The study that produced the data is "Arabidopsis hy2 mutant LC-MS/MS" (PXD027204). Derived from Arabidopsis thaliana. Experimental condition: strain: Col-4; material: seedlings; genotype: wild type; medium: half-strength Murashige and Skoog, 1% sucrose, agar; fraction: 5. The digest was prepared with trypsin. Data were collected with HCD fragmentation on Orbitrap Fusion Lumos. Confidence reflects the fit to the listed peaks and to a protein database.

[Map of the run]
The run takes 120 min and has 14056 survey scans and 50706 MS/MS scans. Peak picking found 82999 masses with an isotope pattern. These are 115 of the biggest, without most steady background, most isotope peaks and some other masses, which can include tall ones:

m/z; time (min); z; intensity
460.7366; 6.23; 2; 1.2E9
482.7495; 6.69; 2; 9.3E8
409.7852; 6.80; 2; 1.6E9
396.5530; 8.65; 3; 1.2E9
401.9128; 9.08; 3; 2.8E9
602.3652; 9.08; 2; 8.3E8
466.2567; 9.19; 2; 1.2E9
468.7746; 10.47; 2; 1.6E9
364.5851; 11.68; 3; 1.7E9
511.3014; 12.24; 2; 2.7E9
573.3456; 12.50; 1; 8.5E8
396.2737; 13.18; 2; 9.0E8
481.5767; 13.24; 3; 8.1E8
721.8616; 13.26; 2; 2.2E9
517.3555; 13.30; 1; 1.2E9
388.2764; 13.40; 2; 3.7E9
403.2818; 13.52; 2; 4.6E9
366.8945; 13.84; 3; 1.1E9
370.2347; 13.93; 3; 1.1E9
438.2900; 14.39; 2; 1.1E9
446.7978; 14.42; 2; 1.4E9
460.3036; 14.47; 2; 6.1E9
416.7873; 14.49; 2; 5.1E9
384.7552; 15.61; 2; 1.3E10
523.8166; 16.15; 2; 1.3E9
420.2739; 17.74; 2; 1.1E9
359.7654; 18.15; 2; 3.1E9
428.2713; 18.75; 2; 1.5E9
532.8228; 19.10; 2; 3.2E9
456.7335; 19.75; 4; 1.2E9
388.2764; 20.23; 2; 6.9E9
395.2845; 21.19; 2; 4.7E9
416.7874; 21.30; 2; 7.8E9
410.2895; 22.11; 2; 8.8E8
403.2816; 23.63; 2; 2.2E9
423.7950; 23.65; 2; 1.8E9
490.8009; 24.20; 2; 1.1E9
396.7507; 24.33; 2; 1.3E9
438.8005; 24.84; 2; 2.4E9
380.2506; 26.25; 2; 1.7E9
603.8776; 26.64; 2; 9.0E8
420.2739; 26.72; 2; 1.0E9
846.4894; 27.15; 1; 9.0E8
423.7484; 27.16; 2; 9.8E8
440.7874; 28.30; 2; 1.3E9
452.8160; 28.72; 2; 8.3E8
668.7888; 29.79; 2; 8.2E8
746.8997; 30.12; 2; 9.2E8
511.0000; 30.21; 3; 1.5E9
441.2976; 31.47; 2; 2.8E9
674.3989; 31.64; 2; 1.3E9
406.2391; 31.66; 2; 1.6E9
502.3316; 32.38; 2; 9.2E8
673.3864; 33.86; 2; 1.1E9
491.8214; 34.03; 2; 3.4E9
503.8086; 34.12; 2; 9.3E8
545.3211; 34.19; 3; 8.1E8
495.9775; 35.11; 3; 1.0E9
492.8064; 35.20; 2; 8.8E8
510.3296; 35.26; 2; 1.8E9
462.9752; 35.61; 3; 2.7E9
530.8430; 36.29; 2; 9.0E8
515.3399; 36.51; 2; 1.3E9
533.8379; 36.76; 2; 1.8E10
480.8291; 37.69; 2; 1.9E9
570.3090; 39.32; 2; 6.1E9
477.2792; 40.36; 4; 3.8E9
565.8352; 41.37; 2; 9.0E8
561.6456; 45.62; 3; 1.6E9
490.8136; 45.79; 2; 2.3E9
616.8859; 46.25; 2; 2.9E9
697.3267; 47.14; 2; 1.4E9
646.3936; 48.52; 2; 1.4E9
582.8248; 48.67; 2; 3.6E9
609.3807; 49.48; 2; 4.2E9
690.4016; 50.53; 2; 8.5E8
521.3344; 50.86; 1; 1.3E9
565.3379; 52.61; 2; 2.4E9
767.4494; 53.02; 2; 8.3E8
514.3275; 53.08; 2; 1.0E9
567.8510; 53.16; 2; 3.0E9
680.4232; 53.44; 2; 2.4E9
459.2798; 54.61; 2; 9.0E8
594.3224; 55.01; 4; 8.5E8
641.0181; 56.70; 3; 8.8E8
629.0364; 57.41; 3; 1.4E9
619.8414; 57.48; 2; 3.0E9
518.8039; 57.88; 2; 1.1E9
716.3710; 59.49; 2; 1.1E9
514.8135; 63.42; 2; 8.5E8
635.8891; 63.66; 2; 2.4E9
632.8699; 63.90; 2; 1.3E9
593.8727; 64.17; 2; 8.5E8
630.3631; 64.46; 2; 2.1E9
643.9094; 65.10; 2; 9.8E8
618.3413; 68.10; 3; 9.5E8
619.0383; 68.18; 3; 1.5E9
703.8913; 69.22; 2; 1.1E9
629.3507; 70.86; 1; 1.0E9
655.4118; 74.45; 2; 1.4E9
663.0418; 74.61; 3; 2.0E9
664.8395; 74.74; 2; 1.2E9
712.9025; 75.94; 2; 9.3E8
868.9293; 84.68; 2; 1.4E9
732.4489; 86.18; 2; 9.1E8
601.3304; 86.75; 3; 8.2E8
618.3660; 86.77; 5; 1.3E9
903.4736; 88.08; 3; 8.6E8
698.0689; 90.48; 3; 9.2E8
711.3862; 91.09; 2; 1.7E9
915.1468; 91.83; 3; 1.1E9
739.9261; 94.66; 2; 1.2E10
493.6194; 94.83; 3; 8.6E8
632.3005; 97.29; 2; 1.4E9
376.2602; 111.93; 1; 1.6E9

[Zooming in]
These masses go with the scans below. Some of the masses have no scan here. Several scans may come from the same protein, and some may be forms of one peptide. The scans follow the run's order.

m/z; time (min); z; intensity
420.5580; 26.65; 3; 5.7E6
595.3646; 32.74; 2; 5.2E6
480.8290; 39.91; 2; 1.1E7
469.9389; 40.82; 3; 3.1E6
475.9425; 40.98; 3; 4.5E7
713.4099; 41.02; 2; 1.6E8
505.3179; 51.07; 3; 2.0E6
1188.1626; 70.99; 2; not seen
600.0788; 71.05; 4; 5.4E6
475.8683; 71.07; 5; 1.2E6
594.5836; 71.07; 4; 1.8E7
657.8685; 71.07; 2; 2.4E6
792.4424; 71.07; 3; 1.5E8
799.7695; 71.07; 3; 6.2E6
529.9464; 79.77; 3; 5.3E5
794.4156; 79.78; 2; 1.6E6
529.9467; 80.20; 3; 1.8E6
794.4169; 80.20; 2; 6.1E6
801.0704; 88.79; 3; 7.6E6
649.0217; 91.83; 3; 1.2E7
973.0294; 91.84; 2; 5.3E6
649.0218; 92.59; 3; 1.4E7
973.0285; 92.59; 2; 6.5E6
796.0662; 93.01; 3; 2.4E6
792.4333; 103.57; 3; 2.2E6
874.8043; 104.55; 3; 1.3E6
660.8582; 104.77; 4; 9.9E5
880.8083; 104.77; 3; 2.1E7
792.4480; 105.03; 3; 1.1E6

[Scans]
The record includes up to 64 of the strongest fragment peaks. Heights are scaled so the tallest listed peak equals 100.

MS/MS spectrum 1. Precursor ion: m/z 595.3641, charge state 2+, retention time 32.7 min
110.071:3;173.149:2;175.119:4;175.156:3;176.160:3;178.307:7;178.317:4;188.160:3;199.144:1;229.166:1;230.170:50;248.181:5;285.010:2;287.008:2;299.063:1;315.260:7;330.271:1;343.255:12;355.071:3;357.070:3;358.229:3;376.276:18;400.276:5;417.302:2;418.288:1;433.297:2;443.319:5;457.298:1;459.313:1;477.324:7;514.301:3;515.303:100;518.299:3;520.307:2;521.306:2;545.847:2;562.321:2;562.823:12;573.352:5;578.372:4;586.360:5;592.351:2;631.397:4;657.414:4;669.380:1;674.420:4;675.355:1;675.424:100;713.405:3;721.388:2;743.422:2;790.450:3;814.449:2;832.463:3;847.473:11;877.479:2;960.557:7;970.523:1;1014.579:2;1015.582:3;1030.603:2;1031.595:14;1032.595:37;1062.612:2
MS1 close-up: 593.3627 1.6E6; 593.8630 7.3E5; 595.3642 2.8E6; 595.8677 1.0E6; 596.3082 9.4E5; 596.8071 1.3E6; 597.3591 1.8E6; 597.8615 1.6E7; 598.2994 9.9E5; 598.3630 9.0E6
Peak annotations: 515.303: b3, 675.424: y4, 230.170: intact tag, 376.276: y1, 343.255: b1, 847.473: y6, 477.324: y2, 315.260: a1, 400.276: b2, 586.360: precursor-18^2, 657.414: y4-18, 578.372: y3, 790.450: y5, 713.405: b5, 814.449: b6, 459.313: y2-18
Matches:
1) [+229.1629]-LGDPTTK[+229.1629] (prob. 0.99)
Protein: Photosystem II CP47 reaction center protein (psbB, P56777) (or a close relative)

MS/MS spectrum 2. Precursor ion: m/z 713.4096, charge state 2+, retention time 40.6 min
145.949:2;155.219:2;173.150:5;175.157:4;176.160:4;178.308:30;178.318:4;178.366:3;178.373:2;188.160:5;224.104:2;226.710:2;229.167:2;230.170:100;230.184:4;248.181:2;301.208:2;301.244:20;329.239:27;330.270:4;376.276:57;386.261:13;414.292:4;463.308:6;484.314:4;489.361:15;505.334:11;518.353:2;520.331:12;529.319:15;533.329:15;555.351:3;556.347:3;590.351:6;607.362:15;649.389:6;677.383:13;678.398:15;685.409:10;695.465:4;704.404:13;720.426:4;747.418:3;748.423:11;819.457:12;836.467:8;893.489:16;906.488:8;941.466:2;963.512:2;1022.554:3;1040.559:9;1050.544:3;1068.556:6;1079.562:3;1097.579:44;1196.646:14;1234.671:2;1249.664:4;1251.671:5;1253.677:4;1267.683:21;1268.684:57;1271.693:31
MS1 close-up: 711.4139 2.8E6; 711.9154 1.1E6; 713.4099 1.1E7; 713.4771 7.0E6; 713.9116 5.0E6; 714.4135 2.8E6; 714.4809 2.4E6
Peak annotations: 230.170: intact tag, 376.276: y1, 1097.579: y10, 329.239: b1, 301.244: a1, 893.489: y8, 678.398: y5, 607.362: y4, 533.329: b3, 704.404: precursor-18^2, 386.261: b2, 677.383: b5, 819.457: b7, 520.331: y3, 505.334: a3, 748.423: b6, 1040.559: y9, 906.488: b8, 836.467: y7, 463.308: y2, 590.351: b4, 649.389: a5, 720.426: a6, 1022.554: y9-18, 1050.544: b10, 1079.562: y10-18, 963.512: b9
Matches:
1) [+229.1629]-VGFGSAASGSK[+229.1629] (prob. 0.99)
Protein: Fasciclin-like arabinogalactan protein 8 (FLA8, O22126)

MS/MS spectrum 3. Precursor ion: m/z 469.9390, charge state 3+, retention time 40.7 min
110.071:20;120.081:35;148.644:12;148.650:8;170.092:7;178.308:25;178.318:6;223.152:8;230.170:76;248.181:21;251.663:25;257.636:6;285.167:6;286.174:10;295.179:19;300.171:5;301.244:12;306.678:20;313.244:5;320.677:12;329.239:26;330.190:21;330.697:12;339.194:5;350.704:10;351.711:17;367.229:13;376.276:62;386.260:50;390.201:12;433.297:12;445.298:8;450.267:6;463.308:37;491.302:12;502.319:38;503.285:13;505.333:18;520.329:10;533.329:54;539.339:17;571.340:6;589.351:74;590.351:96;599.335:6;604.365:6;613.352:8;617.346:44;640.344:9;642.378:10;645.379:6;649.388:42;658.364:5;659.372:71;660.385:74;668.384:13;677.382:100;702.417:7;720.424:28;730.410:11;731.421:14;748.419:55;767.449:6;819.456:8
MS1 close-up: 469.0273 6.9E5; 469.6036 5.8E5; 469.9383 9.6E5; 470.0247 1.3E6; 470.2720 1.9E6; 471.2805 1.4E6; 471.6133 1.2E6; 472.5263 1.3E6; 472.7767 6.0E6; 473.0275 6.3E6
Peak annotations: -
Matches: no confident match

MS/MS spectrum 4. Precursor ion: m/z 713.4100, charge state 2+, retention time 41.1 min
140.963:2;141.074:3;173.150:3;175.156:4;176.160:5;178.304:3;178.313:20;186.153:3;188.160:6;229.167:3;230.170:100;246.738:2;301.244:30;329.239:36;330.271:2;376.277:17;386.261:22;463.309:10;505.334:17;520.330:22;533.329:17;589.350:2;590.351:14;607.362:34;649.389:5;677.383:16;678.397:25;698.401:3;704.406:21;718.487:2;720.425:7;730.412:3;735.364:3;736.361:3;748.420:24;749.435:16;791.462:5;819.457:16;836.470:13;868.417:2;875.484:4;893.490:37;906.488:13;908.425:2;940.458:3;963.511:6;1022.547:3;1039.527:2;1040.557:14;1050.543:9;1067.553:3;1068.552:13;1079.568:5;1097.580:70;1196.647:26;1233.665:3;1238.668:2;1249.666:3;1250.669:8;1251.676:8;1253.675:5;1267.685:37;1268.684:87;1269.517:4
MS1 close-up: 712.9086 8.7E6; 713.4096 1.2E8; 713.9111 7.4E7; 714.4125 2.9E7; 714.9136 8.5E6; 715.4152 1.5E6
Same precursor as scan 2. Recurring here: scan 2's y2, y3, y4, y5, y7, y8, y9 and y10.
Peak annotations: 230.170: intact tag, 1097.580: y10, 893.490: y8, 329.239: b1, 607.362: y4, 301.244: a1, 678.397: y5, 748.420: b6, 386.261: b2, 520.330: y3, 704.406: precursor-18^2, 505.334: a3, 533.329: b3, 376.277: y1, 819.457: b7, 749.435: y6, 677.383: b5, 590.351: b4, 1040.557: y9, 836.470: y7, 906.488: b8, 463.309: y2, 1050.543: b10, 720.425: a6, 963.511: b9, 791.462: a7, 649.389: a5, 1079.568: y10-18, 875.484: y8-18, 1022.547: y9-18, 730.412: b6-18, 589.350: y4-18
Matches:
1) [+229.1629]-VGFGSAASGSK[+229.1629] (prob. 0.99)
Protein: Fasciclin-like arabinogalactan protein 8 (FLA8, O22126)

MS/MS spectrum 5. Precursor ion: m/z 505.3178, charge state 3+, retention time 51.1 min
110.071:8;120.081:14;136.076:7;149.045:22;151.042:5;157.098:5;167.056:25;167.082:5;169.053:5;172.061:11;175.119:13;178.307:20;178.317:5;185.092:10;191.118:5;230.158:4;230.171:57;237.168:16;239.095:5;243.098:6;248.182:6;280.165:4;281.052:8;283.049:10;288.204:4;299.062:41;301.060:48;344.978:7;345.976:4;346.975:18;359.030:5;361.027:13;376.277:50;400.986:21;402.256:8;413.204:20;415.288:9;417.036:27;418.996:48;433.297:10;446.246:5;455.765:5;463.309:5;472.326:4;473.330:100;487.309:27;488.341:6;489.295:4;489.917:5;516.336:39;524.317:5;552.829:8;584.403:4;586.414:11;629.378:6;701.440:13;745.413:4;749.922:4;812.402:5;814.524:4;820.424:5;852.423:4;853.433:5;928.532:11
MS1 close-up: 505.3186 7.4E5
Peak annotations: 473.330: y2, 230.171: intact tag, 376.277: y1, 516.336: b3, 413.204: PSLD internal, 237.168: y2^2, 701.440: y4, 586.414: y3, 928.532: b7, 488.341: a3, 455.765: b7-18^2, 814.524: y5
Matches:
1) TGK[+229.1629]PSLDLPK[+229.1629] (prob. 0.99)
Protein: Photosystem II CP47 reaction center protein (psbB, P56777)

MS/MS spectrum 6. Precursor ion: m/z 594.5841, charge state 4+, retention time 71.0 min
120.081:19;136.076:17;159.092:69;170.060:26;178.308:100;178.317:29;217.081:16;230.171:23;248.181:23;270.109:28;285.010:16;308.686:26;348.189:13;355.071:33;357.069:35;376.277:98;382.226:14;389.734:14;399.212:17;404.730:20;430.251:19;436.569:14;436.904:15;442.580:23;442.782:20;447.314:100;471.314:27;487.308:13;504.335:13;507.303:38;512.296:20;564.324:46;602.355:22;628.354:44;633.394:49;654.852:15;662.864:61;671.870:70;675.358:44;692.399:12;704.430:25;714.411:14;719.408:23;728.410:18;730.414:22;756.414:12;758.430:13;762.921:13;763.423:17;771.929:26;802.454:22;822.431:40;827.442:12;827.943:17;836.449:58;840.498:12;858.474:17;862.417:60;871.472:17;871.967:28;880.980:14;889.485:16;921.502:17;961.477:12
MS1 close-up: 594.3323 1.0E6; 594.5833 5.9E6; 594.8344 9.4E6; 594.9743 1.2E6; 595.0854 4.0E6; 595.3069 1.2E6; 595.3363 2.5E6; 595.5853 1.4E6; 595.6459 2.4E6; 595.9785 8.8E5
Peak annotations: 447.314: y2, 376.277: y1, 671.870: b11^2, 159.092: Imm-W, 662.864: b11-18^2, 836.449: b14^2, 633.394: y3, 564.324: b9^2, 628.354: b10^2, 507.303: b8^2, 871.967: b15^2, 771.929: b13^2, 308.686: y3-17^2, 704.430: y4, 719.408: b12-18^2, 230.171: intact tag, 442.782: b7^2, 728.410: b12^2, 827.943: b14-17^2, 763.423: b13-18^2 isotope, 217.081: SE internal, 762.921: b13-18^2, 827.442: b14-18^2
Matches:
1) [+229.1629]-RVSAGLAENQSLSEAWAK[+229.1629] (prob. 0.99)
Protein: Photosystem II CP47 reaction center protein (psbB, P56777)

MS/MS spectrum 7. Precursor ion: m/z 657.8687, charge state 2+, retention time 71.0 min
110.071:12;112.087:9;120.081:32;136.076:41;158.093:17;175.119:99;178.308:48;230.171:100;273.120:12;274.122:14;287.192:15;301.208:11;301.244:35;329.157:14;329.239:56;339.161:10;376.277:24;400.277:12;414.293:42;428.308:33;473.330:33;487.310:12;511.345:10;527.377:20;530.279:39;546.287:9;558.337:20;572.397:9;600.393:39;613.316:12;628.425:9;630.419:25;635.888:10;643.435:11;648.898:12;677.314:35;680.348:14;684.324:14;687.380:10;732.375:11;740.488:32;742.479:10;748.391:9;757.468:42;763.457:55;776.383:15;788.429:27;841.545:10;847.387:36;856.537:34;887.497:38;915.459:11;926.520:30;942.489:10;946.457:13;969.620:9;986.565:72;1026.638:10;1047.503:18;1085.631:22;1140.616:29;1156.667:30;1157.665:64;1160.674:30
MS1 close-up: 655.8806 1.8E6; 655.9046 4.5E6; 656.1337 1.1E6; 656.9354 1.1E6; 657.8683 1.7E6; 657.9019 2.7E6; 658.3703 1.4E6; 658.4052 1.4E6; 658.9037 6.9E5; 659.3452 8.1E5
Peak annotations: 230.171: intact tag, 175.119: y1, 763.457: b5, 136.076: Imm-Y, 600.393: b4, 926.520: b6, 1140.616: b8, 158.093: y1-17, 287.192: b1, 487.310: b3, 400.277: b2, 273.120: y2-17, 915.459: y7, 572.397: a4, 112.087: Imm-R-17
Matches:
1) [+229.1629]-GLSLYYVDR (prob. 0.99)
Protein: At3g05625 (At3g05625, Q8GUK5)
Probably co-isolated: [+229.1629]-VVVTEVLGGGR/2 at m/z 657.90, with 428.308: b2, 527.377: b3, 558.337: y6, 628.425: b4, 687.380: y7, 757.468: b5, 788.429: y8, 856.537: b6, 887.497: y9, 969.620: b7, 986.565: y10, 1026.638: b8

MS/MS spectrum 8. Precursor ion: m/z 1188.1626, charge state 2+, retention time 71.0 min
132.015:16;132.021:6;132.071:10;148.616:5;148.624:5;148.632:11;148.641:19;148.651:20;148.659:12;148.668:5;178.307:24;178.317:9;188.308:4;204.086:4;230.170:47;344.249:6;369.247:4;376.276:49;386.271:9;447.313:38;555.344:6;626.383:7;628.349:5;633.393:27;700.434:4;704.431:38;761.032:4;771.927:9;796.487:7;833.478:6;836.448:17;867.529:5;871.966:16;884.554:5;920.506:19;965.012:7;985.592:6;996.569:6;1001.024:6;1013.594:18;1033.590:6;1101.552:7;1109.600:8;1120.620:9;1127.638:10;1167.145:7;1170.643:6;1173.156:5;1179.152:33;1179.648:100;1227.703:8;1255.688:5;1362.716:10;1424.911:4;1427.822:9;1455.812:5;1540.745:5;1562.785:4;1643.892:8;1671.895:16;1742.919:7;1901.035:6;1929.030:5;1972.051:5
The same neutral mass as scan 6, at another charge and at about the same time. The peaks in common include that scan's b10^2, b13^2, b14^2, b15^2, y1, y2, y3 and y4.
Peak annotations: 1179.648: precursor-17^2, 376.276: y1, 230.170: intact tag, 447.313: y2, 704.431: y4, 1179.152: precursor-18^2, 633.393: y3, 920.506: y6, 1013.594: b8, 836.448: b14^2, 871.966: b15^2, 1671.895: b14, 1362.716: y10, 1127.638: b9, 1427.822: a12, 386.271: b1, 1120.620: y8, 771.927: b13^2, 1227.703: a10, 1643.892: a14, 626.383: b4-17, 1742.919: b15, 796.487: b6-17, 965.012: b16^2, 1033.590: y7, 555.344: b3-17, 996.569: b8-17, 833.478: y5, 884.554: b7, 1455.812: b12, 628.349: b10^2, 1255.688: b10, 867.529: b7-17, 1972.051: y17-18, 700.434: b5
Matches:
1) [+229.1629]-RVSAGLAENQSLSEAWAK[+229.1629] (prob. 0.99)
Protein: Photosystem II CP47 reaction center protein (psbB, P56777)

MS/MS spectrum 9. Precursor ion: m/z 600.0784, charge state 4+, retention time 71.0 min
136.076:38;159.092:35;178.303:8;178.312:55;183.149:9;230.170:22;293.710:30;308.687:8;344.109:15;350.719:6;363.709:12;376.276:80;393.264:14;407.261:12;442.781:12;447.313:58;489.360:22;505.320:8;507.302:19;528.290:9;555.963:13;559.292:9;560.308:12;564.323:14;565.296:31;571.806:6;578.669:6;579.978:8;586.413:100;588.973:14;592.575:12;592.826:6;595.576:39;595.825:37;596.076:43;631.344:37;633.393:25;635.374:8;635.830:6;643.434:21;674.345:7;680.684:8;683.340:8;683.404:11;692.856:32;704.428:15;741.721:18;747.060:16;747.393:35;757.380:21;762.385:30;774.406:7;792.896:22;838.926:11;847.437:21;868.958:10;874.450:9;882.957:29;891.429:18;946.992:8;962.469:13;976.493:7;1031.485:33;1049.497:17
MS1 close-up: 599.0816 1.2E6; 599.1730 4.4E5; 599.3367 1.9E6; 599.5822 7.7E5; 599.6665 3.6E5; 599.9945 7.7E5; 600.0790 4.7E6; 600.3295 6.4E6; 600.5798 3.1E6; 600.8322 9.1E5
Compared with scan 8, the neutral mass is about 21.97 Da heavier. Shared peaks include scan 8's y1, y2, y3 and y4. Shifted by that mass, divided by the ion's charge: that scan's b14^2 to 847.437, b15^2 to 882.957.
Peak annotations: 376.276: y1, 447.313: y2, 596.076: precursor-17^4 isotope, 595.576: precursor-18^4, 595.825: precursor-17^4, 159.092: Imm-W, 692.856: y10^2, 882.957: b15^2, 633.393: y3, 230.170: intact tag, 792.896: y12^2, 847.437: b14^2, 757.380: y11^2, 507.302: b8^2, 704.428: y4, 564.323: b9^2, 442.781: b7^2, 407.261: b6^2, 838.926: b14-17^2, 683.404: b5-17, 874.450: b15-17^2, 528.290: y7^2, 308.687: y3-17^2, 571.806: y8^2, 350.719: b5^2, 635.830: y9^2
Matches:
1) [+229.1629]-RVSAGLAENQSLSEAWAK[+229.1629] and a sodium ion in place of a proton (+21.982 Da), position not fixed by the fragments (prob. 0.90)
Protein: Photosystem II CP47 reaction center protein (psbB, P56777)

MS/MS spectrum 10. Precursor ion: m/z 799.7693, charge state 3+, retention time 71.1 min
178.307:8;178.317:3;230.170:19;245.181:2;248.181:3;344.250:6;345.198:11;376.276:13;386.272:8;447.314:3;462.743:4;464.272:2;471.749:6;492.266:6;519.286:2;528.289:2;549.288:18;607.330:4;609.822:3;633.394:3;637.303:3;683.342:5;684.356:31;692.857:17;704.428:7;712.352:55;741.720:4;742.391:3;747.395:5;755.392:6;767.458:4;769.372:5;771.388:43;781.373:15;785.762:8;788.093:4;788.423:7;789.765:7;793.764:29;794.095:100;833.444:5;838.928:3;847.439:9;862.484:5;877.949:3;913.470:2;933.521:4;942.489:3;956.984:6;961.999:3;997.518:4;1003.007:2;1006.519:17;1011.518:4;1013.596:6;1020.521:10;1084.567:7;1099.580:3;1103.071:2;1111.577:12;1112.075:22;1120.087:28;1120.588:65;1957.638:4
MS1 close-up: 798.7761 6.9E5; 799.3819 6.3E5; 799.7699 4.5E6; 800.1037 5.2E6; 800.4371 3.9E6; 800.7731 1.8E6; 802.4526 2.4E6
The same neutral mass as scan 9, in a different charge state and at about the same time. Shared peaks include that scan's b14^2, y1, y2, y3, y4, y7^2 and y10^2.
Peak annotations: 794.095: precursor-17^3, 793.764: precursor-18^3, 230.170: intact tag, 692.857: y10^2, 1006.519: y17^2, 376.276: y1, 847.439: b14^2, 386.272: b1, 704.428: y4, 1013.596: b8, 956.984: y16^2, 471.749: y6^2, 1011.518: b17^2, 997.518: y17-18^2, 462.743: y6-18^2, 942.489: y6, 447.314: y2, 838.928: b14-17^2, 633.394: y3, 877.949: y14^2, 519.286: y7-18^2, 913.470: y15^2, 528.289: y7^2, 1003.007: b17-17^2
Matches:
1) [+229.1629]-RVSAGLAENQSLSEAWAK[+229.1629] plus a sodium ion in place of a proton (+21.982 Da), site not determined (prob. 0.90)
Protein: Photosystem II CP47 reaction center protein (psbB, P56777)

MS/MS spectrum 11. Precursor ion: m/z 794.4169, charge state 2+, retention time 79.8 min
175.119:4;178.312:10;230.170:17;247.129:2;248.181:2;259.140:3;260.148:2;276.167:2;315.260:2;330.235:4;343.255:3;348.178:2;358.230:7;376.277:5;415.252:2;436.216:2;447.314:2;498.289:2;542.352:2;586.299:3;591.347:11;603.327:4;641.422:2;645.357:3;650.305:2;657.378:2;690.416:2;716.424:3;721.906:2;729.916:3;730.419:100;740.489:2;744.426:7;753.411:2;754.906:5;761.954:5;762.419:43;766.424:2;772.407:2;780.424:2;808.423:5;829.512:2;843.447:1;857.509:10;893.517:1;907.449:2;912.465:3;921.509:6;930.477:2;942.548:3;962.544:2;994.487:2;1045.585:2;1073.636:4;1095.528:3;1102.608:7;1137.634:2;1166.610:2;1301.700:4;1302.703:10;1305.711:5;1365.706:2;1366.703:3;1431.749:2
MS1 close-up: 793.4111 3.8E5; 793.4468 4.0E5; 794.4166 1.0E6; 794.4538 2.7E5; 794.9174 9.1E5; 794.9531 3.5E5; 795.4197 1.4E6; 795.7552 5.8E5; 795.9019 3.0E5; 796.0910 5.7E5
Peak annotations: 762.419: precursor-64^2, 230.170: intact tag, 857.509: b6-64, 358.230: b1, 744.426: b5-64, 921.509: b6, 808.423: b5, 175.119: y1, 603.327: y5-64, 330.235: a1, 645.357: b4-64, 259.140: y2-17, 1166.610: y10-64, 962.544: y8-64, 415.252: b2, 498.289: b3-64, 276.167: y2, 893.517: a6
Matches:
1) [+229.1629]-QGM[+15.9949]FVIPFM[+15.9949]TR (prob. 0.90)
Protein: Photosystem II CP47 reaction center protein (psbB, P56777)

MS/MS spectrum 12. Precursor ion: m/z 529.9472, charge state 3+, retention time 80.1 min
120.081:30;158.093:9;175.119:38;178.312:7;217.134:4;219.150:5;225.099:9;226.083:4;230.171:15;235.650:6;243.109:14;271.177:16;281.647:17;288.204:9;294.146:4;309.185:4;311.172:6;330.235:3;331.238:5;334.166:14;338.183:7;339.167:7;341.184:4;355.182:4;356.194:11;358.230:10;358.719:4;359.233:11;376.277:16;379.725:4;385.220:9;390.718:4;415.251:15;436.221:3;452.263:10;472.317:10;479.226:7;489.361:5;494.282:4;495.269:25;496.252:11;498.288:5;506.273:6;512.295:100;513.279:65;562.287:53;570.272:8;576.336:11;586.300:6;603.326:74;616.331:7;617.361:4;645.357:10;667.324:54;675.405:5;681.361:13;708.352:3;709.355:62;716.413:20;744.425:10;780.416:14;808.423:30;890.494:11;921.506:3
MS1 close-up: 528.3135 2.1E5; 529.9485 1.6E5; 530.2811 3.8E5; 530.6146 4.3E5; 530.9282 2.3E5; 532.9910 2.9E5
The same neutral mass as scan 11, at another charge and at about the same time. Recurring here: scan 11's b1, b2, b5, b6 and y1.
Peak annotations: 603.326: y5-64, 709.355: b4, 667.324: y5, 562.287: b3, 175.119: y1, 808.423: b5, 120.081: Imm-F, 716.413: y6-64, 415.251: b2, 230.171: intact tag, 780.416: y6, 334.166: y5^2, 681.361: a4, 358.230: b1, 744.425: b5-64, 645.357: b4-64, 158.093: y1-17, 570.272: y4, 506.273: y4-64, 498.288: b3-64, 921.506: b6, 330.235: a1
Matches:
1) [+229.1629]-QGM[+15.9949]FVIPFM[+15.9949]TR (prob. 0.99)
Protein: Photosystem II CP47 reaction center protein (psbB, P56777)

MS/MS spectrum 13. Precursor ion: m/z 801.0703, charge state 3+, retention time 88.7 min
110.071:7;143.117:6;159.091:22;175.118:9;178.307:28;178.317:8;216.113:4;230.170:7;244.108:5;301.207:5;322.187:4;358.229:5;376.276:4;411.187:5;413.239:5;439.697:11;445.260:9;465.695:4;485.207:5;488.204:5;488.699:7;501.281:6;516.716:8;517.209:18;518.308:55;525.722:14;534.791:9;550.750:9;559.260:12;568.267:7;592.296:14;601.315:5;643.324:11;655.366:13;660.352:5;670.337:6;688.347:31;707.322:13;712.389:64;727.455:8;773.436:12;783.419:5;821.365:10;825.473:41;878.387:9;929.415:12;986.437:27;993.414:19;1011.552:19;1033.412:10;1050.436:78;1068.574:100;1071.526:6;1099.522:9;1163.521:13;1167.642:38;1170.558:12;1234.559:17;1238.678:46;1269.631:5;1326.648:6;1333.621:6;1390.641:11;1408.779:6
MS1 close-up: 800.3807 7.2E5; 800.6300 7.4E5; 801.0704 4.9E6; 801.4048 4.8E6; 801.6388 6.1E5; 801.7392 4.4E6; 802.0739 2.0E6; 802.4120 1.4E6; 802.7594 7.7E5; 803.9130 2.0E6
Peak annotations: 1068.574: y9, 1050.436: b9, 712.389: y6, 518.308: y4, 1238.678: y11, 825.473: y7, 1167.642: y10, 986.437: b9-64, 159.091: Imm-W, 1011.552: y8, 993.414: b8, 1234.559: b11, 592.296: b4, 655.366: y5, 707.322: b5, 1163.521: b10, 1170.558: b11-64, 929.415: b8-64, 1390.641: b13, 643.324: b5-64, 821.365: b6, 1033.412: b9-17, 445.260: b3, 534.791: y9^2, 1099.522: b10-64, 175.118: y1, 878.387: b7, 230.170: intact tag, 110.071: Imm-H, 501.281: y4-17, 1333.621: b12, 1408.779: y13, 1326.648: b13-64, 358.229: b2, 244.108: GW internal, 301.207: b1, 413.239: y7^2, 1269.631: b12-64, 322.187: y2, 216.113: GW-28 internal
Matches:
1) [+229.1629]-AGSM[+15.9949]DNGDGIAVGWLGHPVFR (prob. 0.99)
Protein: Photosystem II CP47 reaction center protein (psbB, P56777)

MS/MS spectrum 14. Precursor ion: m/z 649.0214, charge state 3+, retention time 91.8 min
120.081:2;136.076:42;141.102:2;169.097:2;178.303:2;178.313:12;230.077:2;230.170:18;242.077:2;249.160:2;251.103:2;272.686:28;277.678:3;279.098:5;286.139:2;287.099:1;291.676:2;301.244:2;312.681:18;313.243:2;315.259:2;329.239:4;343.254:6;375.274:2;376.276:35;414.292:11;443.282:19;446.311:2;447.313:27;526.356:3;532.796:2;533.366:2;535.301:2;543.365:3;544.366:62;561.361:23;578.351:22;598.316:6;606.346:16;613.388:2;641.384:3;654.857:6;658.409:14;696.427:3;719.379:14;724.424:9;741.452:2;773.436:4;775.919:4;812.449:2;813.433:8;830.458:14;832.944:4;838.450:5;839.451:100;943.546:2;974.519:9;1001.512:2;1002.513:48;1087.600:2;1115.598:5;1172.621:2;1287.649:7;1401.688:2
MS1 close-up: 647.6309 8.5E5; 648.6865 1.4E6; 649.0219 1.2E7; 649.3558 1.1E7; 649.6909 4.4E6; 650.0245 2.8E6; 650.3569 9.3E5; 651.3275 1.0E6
Peak annotations: 839.451: b5, 544.366: y3, 1002.513: b6, 136.076: Imm-Y, 376.276: y1, 272.686: y3^2, 447.313: y2, 561.361: b3, 230.170: intact tag, 830.458: y6, 658.409: y4, 414.292: b2, 974.519: a6, 724.424: b4, 813.433: y6-17, 1287.649: b9, 343.254: b1, 1115.598: b7, 279.098: YD internal, 773.436: y5, 526.356: y3-18, 696.427: a4, 641.384: y4-17, 286.139: IGN[+0.9840] internal, 120.081: Imm-F, 1401.688: b10, 533.366: a3, 1087.600: a7, 141.102: PA-28 internal, 251.103: YD-28 internal, 315.259: a1, 230.077: N[+0.9840]N internal, 943.546: y7, 1172.621: b8, 169.097: PA internal, 287.099: GN[+0.9840]N internal
Matches:
1) [+229.1629]-LAFYDYIGN[+0.9840]NPAK[+229.1629] (prob. 0.99)
Protein: Photosystem II CP47 reaction center protein (psbB, P56777)

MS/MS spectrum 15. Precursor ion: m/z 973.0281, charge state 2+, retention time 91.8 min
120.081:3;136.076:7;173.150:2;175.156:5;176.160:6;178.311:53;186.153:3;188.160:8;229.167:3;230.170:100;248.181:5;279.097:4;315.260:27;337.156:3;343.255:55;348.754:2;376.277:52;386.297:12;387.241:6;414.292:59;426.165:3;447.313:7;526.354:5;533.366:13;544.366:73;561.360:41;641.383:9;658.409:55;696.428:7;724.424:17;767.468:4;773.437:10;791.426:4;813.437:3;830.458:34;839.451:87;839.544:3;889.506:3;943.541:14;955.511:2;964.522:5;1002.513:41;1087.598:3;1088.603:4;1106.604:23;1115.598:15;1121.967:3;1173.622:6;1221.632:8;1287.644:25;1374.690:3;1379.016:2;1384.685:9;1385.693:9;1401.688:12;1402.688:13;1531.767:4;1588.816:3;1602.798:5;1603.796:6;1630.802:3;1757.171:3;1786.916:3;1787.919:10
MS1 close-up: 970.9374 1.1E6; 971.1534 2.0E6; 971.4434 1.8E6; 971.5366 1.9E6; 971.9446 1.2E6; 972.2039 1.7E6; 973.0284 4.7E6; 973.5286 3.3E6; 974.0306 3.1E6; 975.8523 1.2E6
Same neutral mass as scan 14, at another charge and at about the same time. Shared peaks include that scan's b10, y1, y2, y3, y4, y5, y6 and y7.
Peak annotations: 230.170: intact tag, 839.451: b5, 544.366: y3, 414.292: b2, 658.409: y4, 343.255: b1, 376.277: y1, 1002.513: b6, 561.360: b3, 830.458: y6, 315.260: a1, 1287.644: b9, 1106.604: y8, 724.424: b4, 1115.598: b7, 943.541: y7, 1402.688: b10 isotope, 533.366: a3, 1401.688: b10, 386.297: a2, 773.437: y5, 1385.693: y10 isotope, 1384.685: y10, 641.383: y4-17, 1221.632: y9, 696.428: a4, 447.313: y2, 136.076: Imm-Y, 1603.796: y12 isotope, 964.522: precursor-17^2, 1602.798: y12, 526.354: y3-18, 1531.767: y11, 279.097: YD internal, 1088.603: a7 isotope, 120.081: Imm-F, 813.437: y6-17, 426.165: FYD internal, 1087.598: a7
Matches:
1) [+229.1629]-LAFYDYIGN[+0.9840]NPAK[+229.1629] (prob. 0.99)
Protein: Photosystem II CP47 reaction center protein (psbB, P56777)

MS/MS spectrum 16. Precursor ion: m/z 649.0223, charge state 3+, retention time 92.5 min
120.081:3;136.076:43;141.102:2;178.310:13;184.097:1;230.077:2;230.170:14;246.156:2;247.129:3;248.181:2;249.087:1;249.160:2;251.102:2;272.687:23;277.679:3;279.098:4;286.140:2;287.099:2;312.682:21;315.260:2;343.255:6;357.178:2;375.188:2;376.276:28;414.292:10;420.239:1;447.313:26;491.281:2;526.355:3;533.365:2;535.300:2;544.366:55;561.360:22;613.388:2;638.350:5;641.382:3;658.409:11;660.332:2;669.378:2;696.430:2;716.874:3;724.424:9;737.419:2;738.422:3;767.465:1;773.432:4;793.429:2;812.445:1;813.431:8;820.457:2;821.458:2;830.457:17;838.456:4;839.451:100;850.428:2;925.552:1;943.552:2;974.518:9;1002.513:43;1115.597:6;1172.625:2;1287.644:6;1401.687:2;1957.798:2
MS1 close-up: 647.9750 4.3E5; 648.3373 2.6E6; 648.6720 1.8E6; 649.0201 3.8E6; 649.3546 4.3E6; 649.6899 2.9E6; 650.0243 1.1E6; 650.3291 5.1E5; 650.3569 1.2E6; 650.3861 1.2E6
Same precursor as scan 14. The peaks in common include that scan's b10, y1, y2, y3, y3^2, y4, y5 and y6.
Peak annotations: 839.451: b5, 544.366: y3, 136.076: Imm-Y, 1002.513: b6, 376.276: y1, 447.313: y2, 272.687: y3^2, 561.360: b3, 830.457: y6, 230.170: intact tag, 658.409: y4, 414.292: b2, 724.424: b4, 974.518: a6, 813.431: y6-17, 343.255: b1, 1115.597: b7, 1287.644: b9, 279.098: YD internal, 773.432: y5, 526.355: y3-18, 120.081: Imm-F, 641.382: y4-17, 251.102: YD-28 internal, 315.260: a1, 286.140: IGN[+0.9840] internal, 287.099: GN[+0.9840]N internal, 1172.625: b8, 696.430: a4, 533.365: a3, 1401.687: b10, 230.077: N[+0.9840]N internal
Matches:
1) [+229.1629]-LAFYDYIGN[+0.9840]NPAK[+229.1629] (prob. 0.99)
Protein: Photosystem II CP47 reaction center protein (psbB, P56777)

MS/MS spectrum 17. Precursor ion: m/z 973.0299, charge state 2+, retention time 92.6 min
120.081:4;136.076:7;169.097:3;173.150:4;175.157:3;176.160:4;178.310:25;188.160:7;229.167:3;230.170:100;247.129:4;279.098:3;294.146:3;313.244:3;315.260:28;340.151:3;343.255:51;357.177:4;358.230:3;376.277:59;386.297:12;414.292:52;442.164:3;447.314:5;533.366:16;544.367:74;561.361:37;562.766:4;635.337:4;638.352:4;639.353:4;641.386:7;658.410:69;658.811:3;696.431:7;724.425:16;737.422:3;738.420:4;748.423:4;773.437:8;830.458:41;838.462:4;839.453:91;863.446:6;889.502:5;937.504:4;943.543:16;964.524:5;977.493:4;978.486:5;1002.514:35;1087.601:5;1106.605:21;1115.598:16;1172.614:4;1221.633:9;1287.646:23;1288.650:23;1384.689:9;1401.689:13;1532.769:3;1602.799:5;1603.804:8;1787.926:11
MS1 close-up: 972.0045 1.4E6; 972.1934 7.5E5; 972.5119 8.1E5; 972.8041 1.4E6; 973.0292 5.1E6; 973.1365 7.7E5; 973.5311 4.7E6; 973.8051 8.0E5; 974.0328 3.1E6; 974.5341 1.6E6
Same neutral mass as scan 16, in a different charge state and at about the same time. The peaks in common include scan 16's b9, b10, y1, y2, y3, y4, y5 and y6.
Peak annotations: 230.170: intact tag, 839.453: b5, 544.367: y3, 658.410: y4, 376.277: y1, 414.292: b2, 343.255: b1, 830.458: y6, 561.361: b3, 1002.514: b6, 315.260: a1, 1288.650: b9 isotope, 1287.646: b9, 1106.605: y8, 533.366: a3, 1115.598: b7, 724.425: b4, 943.543: y7, 1401.689: b10, 386.297: a2, 1384.689: y10, 1221.633: y9, 1603.804: y12 isotope, 773.437: y5, 136.076: Imm-Y, 641.386: y4-17, 696.431: a4, 964.524: precursor-17^2, 447.314: y2, 1602.799: y12, 1087.601: a7, 120.081: Imm-F, 1172.614: b8, 169.097: PA internal, 279.098: YD internal, 442.164: YDY internal
Matches:
1) [+229.1629]-LAFYDYIGN[+0.9840]NPAK[+229.1629] (prob. 0.99)
Protein: Photosystem II CP47 reaction center protein (psbB, P56777)

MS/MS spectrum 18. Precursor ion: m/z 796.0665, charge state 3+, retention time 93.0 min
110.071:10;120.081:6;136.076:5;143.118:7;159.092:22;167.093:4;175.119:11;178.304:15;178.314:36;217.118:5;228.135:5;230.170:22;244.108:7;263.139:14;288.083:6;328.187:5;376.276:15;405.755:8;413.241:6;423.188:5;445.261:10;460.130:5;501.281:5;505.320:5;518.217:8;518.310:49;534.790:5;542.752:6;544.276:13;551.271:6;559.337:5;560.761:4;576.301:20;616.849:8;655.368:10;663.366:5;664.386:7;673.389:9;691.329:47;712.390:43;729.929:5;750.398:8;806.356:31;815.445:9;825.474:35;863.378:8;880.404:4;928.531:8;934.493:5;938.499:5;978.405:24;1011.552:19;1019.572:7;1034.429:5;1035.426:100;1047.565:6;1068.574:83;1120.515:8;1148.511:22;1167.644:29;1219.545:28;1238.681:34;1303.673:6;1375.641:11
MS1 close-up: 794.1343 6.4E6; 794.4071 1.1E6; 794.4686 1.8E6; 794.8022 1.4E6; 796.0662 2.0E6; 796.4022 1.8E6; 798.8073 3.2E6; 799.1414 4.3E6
Relative to scan 13, the neutral mass is about 15.01 Da lighter. Shared peaks include that scan's y6, y7, y7^2, y8, y9, y9^2, y10 and y11. Shifted by that mass: scan 13's b6 to 806.356, b7 to 863.378, b8 to 978.405, b9 to 1035.426, b10 to 1148.511.
Peak annotations: 1035.426: b9, 1068.574: y9, 518.310: y4, 691.329: b5, 712.390: y6, 825.474: y7, 1238.681: y11, 806.356: b6, 1167.644: y10, 1219.545: b11, 978.405: b8, 159.092: Imm-W, 1148.511: b10, 230.170: intact tag, 576.301: b4, 1011.552: y8, 175.119: y1, 1375.641: b13, 445.261: b3, 655.368: y5, 110.071: Imm-H, 1120.515: a10, 863.378: b7, 244.108: GW internal, 120.081: Imm-F, 288.083: DN[+0.9840]G internal, 413.241: y7^2, 501.281: y4-17, 228.135: AVG internal, 534.790: y9^2, 328.187: y5^2
Matches:
1) [+229.1629]-AGSMDN[+0.9840]GDGIAVGWLGHPVFR (prob. 0.99)
Protein: Photosystem II CP47 reaction center protein (psbB, P56777)

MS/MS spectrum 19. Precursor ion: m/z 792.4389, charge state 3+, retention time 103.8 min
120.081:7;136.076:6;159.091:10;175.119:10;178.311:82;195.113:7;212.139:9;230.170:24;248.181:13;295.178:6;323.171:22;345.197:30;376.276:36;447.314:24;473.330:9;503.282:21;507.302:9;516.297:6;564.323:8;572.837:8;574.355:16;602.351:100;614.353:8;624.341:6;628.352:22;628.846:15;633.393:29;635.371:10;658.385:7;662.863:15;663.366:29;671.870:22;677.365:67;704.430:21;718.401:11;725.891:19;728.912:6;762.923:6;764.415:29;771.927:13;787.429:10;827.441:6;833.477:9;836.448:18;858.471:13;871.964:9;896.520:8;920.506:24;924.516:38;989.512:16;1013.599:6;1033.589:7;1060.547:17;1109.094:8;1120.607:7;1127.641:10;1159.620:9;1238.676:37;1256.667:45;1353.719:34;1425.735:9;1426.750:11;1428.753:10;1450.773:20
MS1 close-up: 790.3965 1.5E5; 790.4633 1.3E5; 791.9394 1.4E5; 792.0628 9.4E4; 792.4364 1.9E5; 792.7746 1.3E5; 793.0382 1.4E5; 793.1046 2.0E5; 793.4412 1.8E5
Same neutral mass as scan 6, in a different charge state, but 33 min later. Shared peaks include that scan's b11^2, b13^2, b14^2, b15^2, y1, y2, y3 and y4.
Peak annotations: 1238.676: b10-17, 376.276: y1, 633.393: y3, 230.170: intact tag, 920.506: y6, 447.314: y2, 628.352: b10^2, 671.870: b11^2, 704.430: y4, 836.448: b14^2, 662.863: b11-18^2, 771.927: b13^2, 159.091: Imm-W, 1127.641: b9, 871.964: b15^2, 833.477: y5, 507.302: b8^2, 564.323: b9^2, 1033.589: y7, 1013.599: b8, 827.441: b14-18^2, 762.923: b13-18^2
Matches:
1) [+229.1629]-RVSAGLAENQSLSEAWAK[+229.1629] (prob. 0.99)
Protein: Photosystem II CP47 reaction center protein (psbB, P56777)
Probably co-isolated: [+229.1629]-SWVPPQPPPVAMAEAVEAIR/3 at m/z 792.10, with 175.119: y1, 503.282: b2, 602.351: b3, 658.385: y6, 787.429: y7, 858.471: y8, 924.516: b6, 989.512: y9, 1060.547: y10, 1159.620: y11, 1256.667: y12, 1353.719: y13, 1450.773: y14

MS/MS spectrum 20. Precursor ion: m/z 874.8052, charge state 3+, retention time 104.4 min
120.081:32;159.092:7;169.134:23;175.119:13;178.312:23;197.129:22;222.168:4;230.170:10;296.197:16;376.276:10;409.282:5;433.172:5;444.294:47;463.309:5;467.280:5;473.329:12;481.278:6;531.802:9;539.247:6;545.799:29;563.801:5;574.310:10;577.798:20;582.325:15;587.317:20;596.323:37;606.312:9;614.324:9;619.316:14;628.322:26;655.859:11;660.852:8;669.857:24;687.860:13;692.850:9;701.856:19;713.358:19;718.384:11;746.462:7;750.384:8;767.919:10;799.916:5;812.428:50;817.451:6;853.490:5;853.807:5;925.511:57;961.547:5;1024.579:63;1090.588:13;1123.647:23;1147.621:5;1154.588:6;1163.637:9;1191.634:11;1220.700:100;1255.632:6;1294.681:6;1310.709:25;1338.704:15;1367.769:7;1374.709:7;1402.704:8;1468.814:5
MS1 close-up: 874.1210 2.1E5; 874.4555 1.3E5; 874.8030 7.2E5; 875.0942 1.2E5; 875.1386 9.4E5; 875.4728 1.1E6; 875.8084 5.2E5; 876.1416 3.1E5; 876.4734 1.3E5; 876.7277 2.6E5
Peak annotations: 1220.700: y12, 1024.579: y10, 925.511: y9, 812.428: y8, 444.294: y4, 120.081: Imm-F, 628.322: b8^2, 169.134: PV-28 internal, 1123.647: y11, 197.129: PV internal, 577.798: b7^2, 713.358: y7, 701.856: b9^2, 296.197: PVV internal, 1338.704: b9-64, 619.316: b8-18^2, 1090.588: b7-64, 175.119: y1, 1191.634: b8-64, 230.170: intact tag, 692.850: b9-18^2, 750.384: b10^2, 1402.704: b9, 1367.769: y13, 1374.709: a9, 1255.632: b8, 1154.588: b7, 799.916: b11^2, 1468.814: y14, 961.547: b6-64, 409.282: PVVL internal
Matches:
1) [+229.1629]-RM[+15.9949]PTFFETFPVVLVD[-18.0106]GDGIVR (prob. 0.45)
2) [+229.1629]-RM[+15.9949]PTFFETFPVVLVDGD[-18.0106]GIVR (prob. 0.45)
Protein: Photosystem II CP47 reaction center protein (psbB, P56777)

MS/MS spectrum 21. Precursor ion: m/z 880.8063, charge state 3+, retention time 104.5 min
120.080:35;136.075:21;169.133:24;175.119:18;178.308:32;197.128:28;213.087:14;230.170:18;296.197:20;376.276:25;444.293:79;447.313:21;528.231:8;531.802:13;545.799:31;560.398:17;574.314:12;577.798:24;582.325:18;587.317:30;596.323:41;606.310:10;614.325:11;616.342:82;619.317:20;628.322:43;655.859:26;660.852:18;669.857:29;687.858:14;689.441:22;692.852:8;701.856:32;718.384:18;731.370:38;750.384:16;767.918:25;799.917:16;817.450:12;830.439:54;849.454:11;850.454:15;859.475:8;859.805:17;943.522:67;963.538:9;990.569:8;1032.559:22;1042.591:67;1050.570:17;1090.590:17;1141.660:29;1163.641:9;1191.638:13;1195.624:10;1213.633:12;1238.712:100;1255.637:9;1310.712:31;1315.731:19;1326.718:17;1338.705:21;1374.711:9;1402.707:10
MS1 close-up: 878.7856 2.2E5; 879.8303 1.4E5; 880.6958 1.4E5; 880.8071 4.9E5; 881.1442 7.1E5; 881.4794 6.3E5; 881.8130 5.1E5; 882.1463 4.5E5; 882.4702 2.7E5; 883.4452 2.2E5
Peak annotations: 1238.712: y12, 616.342: y6, 444.293: y4, 1042.591: y10, 943.522: y9, 830.439: y8, 628.322: b8^2, 731.370: y7, 120.080: Imm-F, 701.856: b9^2, 1141.660: y11, 197.128: PV internal, 577.798: b7^2, 169.133: PV-28 internal, 1338.705: b9-64, 296.197: PVV internal, 619.317: b8-18^2, 175.119: y1, 230.170: intact tag, 859.805: precursor-64^3 isotope, 1090.590: b7-64, 799.917: b11^2, 750.384: b10^2, 1191.638: b8-64, 849.454: b12^2, 1402.707: b9, 1255.637: b8, 1374.711: a9, 692.852: b9-18^2, 859.475: precursor-64^3
Matches:
1) [+229.1629]-RM[+15.9949]PTFFETFPVVLVDGDGIVR (prob. 0.99)
Protein: Photosystem II CP47 reaction center protein (psbB, P56777)

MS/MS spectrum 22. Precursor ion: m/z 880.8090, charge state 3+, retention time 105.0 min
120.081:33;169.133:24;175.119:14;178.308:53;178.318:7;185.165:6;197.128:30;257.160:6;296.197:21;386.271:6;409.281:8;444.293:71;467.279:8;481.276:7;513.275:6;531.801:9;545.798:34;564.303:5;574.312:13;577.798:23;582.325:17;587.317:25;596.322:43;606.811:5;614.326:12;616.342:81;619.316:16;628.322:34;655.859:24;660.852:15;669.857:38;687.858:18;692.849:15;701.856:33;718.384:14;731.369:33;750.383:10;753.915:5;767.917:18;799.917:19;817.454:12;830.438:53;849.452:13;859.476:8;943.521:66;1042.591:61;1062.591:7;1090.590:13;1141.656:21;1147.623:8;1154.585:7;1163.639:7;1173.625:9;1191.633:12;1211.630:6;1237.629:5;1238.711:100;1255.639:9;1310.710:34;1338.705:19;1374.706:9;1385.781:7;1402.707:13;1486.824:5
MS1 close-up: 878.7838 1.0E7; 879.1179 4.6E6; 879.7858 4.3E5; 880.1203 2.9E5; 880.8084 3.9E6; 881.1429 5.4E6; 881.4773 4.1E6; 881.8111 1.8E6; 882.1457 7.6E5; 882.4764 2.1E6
Same precursor as scan 21. The peaks in common include that scan's y4, y6, y7, y8, y9, y10, y11 and y12.
Peak annotations: 1238.711: y12, 616.342: y6, 444.293: y4, 943.521: y9, 1042.591: y10, 830.438: y8, 628.322: b8^2, 731.369: y7, 120.081: Imm-F, 701.856: b9^2, 197.128: PV internal, 169.133: PV-28 internal, 577.798: b7^2, 296.197: PVV internal, 1141.656: y11, 799.917: b11^2, 1338.705: b9-64, 619.316: b8-18^2, 692.849: b9-18^2, 175.119: y1, 1402.707: b9, 849.452: b12^2, 1090.590: b7-64, 1191.633: b8-64, 750.383: b10^2, 1255.639: b8, 1374.706: a9, 859.476: precursor-64^3, 409.281: PVVL internal, 1154.585: b7, 1385.781: y13, 513.275: b6^2, 257.160: y2-17, 386.271: b1, 1237.629: b8-18, 1486.824: y14
Matches:
1) [+229.1629]-RM[+15.9949]PTFFETFPVVLVDGDGIVR (prob. 0.99)
Protein: Photosystem II CP47 reaction center protein (psbB, P56777)

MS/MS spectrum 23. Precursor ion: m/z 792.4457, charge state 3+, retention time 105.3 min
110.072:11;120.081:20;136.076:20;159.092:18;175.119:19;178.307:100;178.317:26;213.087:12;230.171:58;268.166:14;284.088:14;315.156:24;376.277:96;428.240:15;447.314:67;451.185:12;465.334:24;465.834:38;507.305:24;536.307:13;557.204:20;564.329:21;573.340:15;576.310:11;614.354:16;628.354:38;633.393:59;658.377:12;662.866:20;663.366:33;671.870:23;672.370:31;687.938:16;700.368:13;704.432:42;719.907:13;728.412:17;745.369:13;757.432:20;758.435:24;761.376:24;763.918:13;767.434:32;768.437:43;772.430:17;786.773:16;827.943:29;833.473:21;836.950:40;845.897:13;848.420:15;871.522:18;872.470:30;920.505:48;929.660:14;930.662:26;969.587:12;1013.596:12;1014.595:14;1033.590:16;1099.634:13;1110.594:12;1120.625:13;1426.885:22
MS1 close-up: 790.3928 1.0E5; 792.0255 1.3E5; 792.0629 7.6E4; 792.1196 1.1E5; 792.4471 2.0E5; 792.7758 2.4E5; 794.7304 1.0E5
Same neutral mass as scan 8, at another charge, but 34 min later. Recurring here: scan 8's y1, y2, y3, y4, y5, y6, y7 and y8.
Peak annotations: 376.277: y1, 447.314: y2, 633.393: y3, 230.171: intact tag, 920.505: y6, 704.432: y4, 628.354: b10^2, 672.370: b11^2 isotope, 827.943: b14-17^2, 507.305: b8^2, 671.870: b11^2, 833.473: y5, 564.329: b9^2, 662.866: b11-18^2, 159.092: Imm-W, 728.412: b12^2, 786.773: precursor-17^3, 1033.590: y7, 1014.595: b8 isotope, 1120.625: y8, 1013.596: b8
Matches:
1) [+229.1629]-RVSAGLAENQSLSEAWAK[+229.1629] (prob. 0.99)
Protein: Photosystem II CP47 reaction center protein (psbB, P56777)

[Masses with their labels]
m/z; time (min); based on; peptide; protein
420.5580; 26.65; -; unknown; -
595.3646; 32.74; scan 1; [+229.1629]-LGDPTTK[+229.1629]; psbB (or a close relative)
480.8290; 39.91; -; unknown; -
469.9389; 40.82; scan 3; unknown; -
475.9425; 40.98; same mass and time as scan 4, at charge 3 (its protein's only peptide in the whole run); [+229.1629]-VGFGSAASGSK[+229.1629]; FLA8 (rests on one peptide)
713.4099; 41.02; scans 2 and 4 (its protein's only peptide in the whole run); [+229.1629]-VGFGSAASGSK[+229.1629]; FLA8 (rests on one peptide)
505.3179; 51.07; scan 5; TGK[+229.1629]PSLDLPK[+229.1629]; psbB
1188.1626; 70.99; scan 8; [+229.1629]-RVSAGLAENQSLSEAWAK[+229.1629]; psbB
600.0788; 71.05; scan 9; [+229.1629]-RVSAGLAENQSLSEAWAK[+229.1629] with a sodium ion in place of a proton (+21.982 Da); the site is not settled; psbB
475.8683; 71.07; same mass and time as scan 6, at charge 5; [+229.1629]-RVSAGLAENQSLSEAWAK[+229.1629]; psbB
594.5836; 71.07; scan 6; [+229.1629]-RVSAGLAENQSLSEAWAK[+229.1629]; psbB
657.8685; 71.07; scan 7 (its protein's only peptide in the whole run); [+229.1629]-GLSLYYVDR; At3g05625 (Q8GUK5) (rests on one peptide)
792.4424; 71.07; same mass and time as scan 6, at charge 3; [+229.1629]-RVSAGLAENQSLSEAWAK[+229.1629]; psbB
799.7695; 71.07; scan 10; [+229.1629]-RVSAGLAENQSLSEAWAK[+229.1629] plus a sodium ion in place of a proton (+21.982 Da), site not determined; psbB
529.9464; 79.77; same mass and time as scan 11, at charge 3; [+229.1629]-QGM[+15.9949]FVIPFM[+15.9949]TR; psbB
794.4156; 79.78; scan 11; [+229.1629]-QGM[+15.9949]FVIPFM[+15.9949]TR; psbB
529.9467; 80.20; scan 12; [+229.1629]-QGM[+15.9949]FVIPFM[+15.9949]TR; psbB
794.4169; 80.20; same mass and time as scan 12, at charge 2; [+229.1629]-QGM[+15.9949]FVIPFM[+15.9949]TR; psbB
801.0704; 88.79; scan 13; [+229.1629]-AGSM[+15.9949]DNGDGIAVGWLGHPVFR; psbB
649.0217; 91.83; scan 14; [+229.1629]-LAFYDYIGN[+0.9840]NPAK[+229.1629]; psbB
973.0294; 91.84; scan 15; [+229.1629]-LAFYDYIGN[+0.9840]NPAK[+229.1629]; psbB
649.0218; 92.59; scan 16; [+229.1629]-LAFYDYIGN[+0.9840]NPAK[+229.1629]; psbB
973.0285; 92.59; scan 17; [+229.1629]-LAFYDYIGN[+0.9840]NPAK[+229.1629]; psbB
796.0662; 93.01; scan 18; [+229.1629]-AGSMDN[+0.9840]GDGIAVGWLGHPVFR; psbB
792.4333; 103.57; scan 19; [+229.1629]-RVSAGLAENQSLSEAWAK[+229.1629]; psbB
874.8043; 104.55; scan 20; [+229.1629]-RM[+15.9949]PTFFETFPVVLVD[-18.0106]GDGIVR (site uncertain); psbB
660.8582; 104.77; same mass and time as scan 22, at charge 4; [+229.1629]-RM[+15.9949]PTFFETFPVVLVDGDGIVR; psbB
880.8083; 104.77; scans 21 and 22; [+229.1629]-RM[+15.9949]PTFFETFPVVLVDGDGIVR; psbB
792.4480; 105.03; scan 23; [+229.1629]-RVSAGLAENQSLSEAWAK[+229.1629]; psbB

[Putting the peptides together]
- Scans 1, 5, 6, 8, 9, 10, 11, 12, 13, 14, 15, 16, 17, 18, 19, 20, 21, 22 and 23: 7 peptides of Photosystem II CP47 reaction center protein (psbB, P56777). These scans cover residues 58-68, 128-137, 287-304, 309-321, 327-347, 358-378 and 498-504 of its 508 residues. 1 of the peptides could also come from a close relative.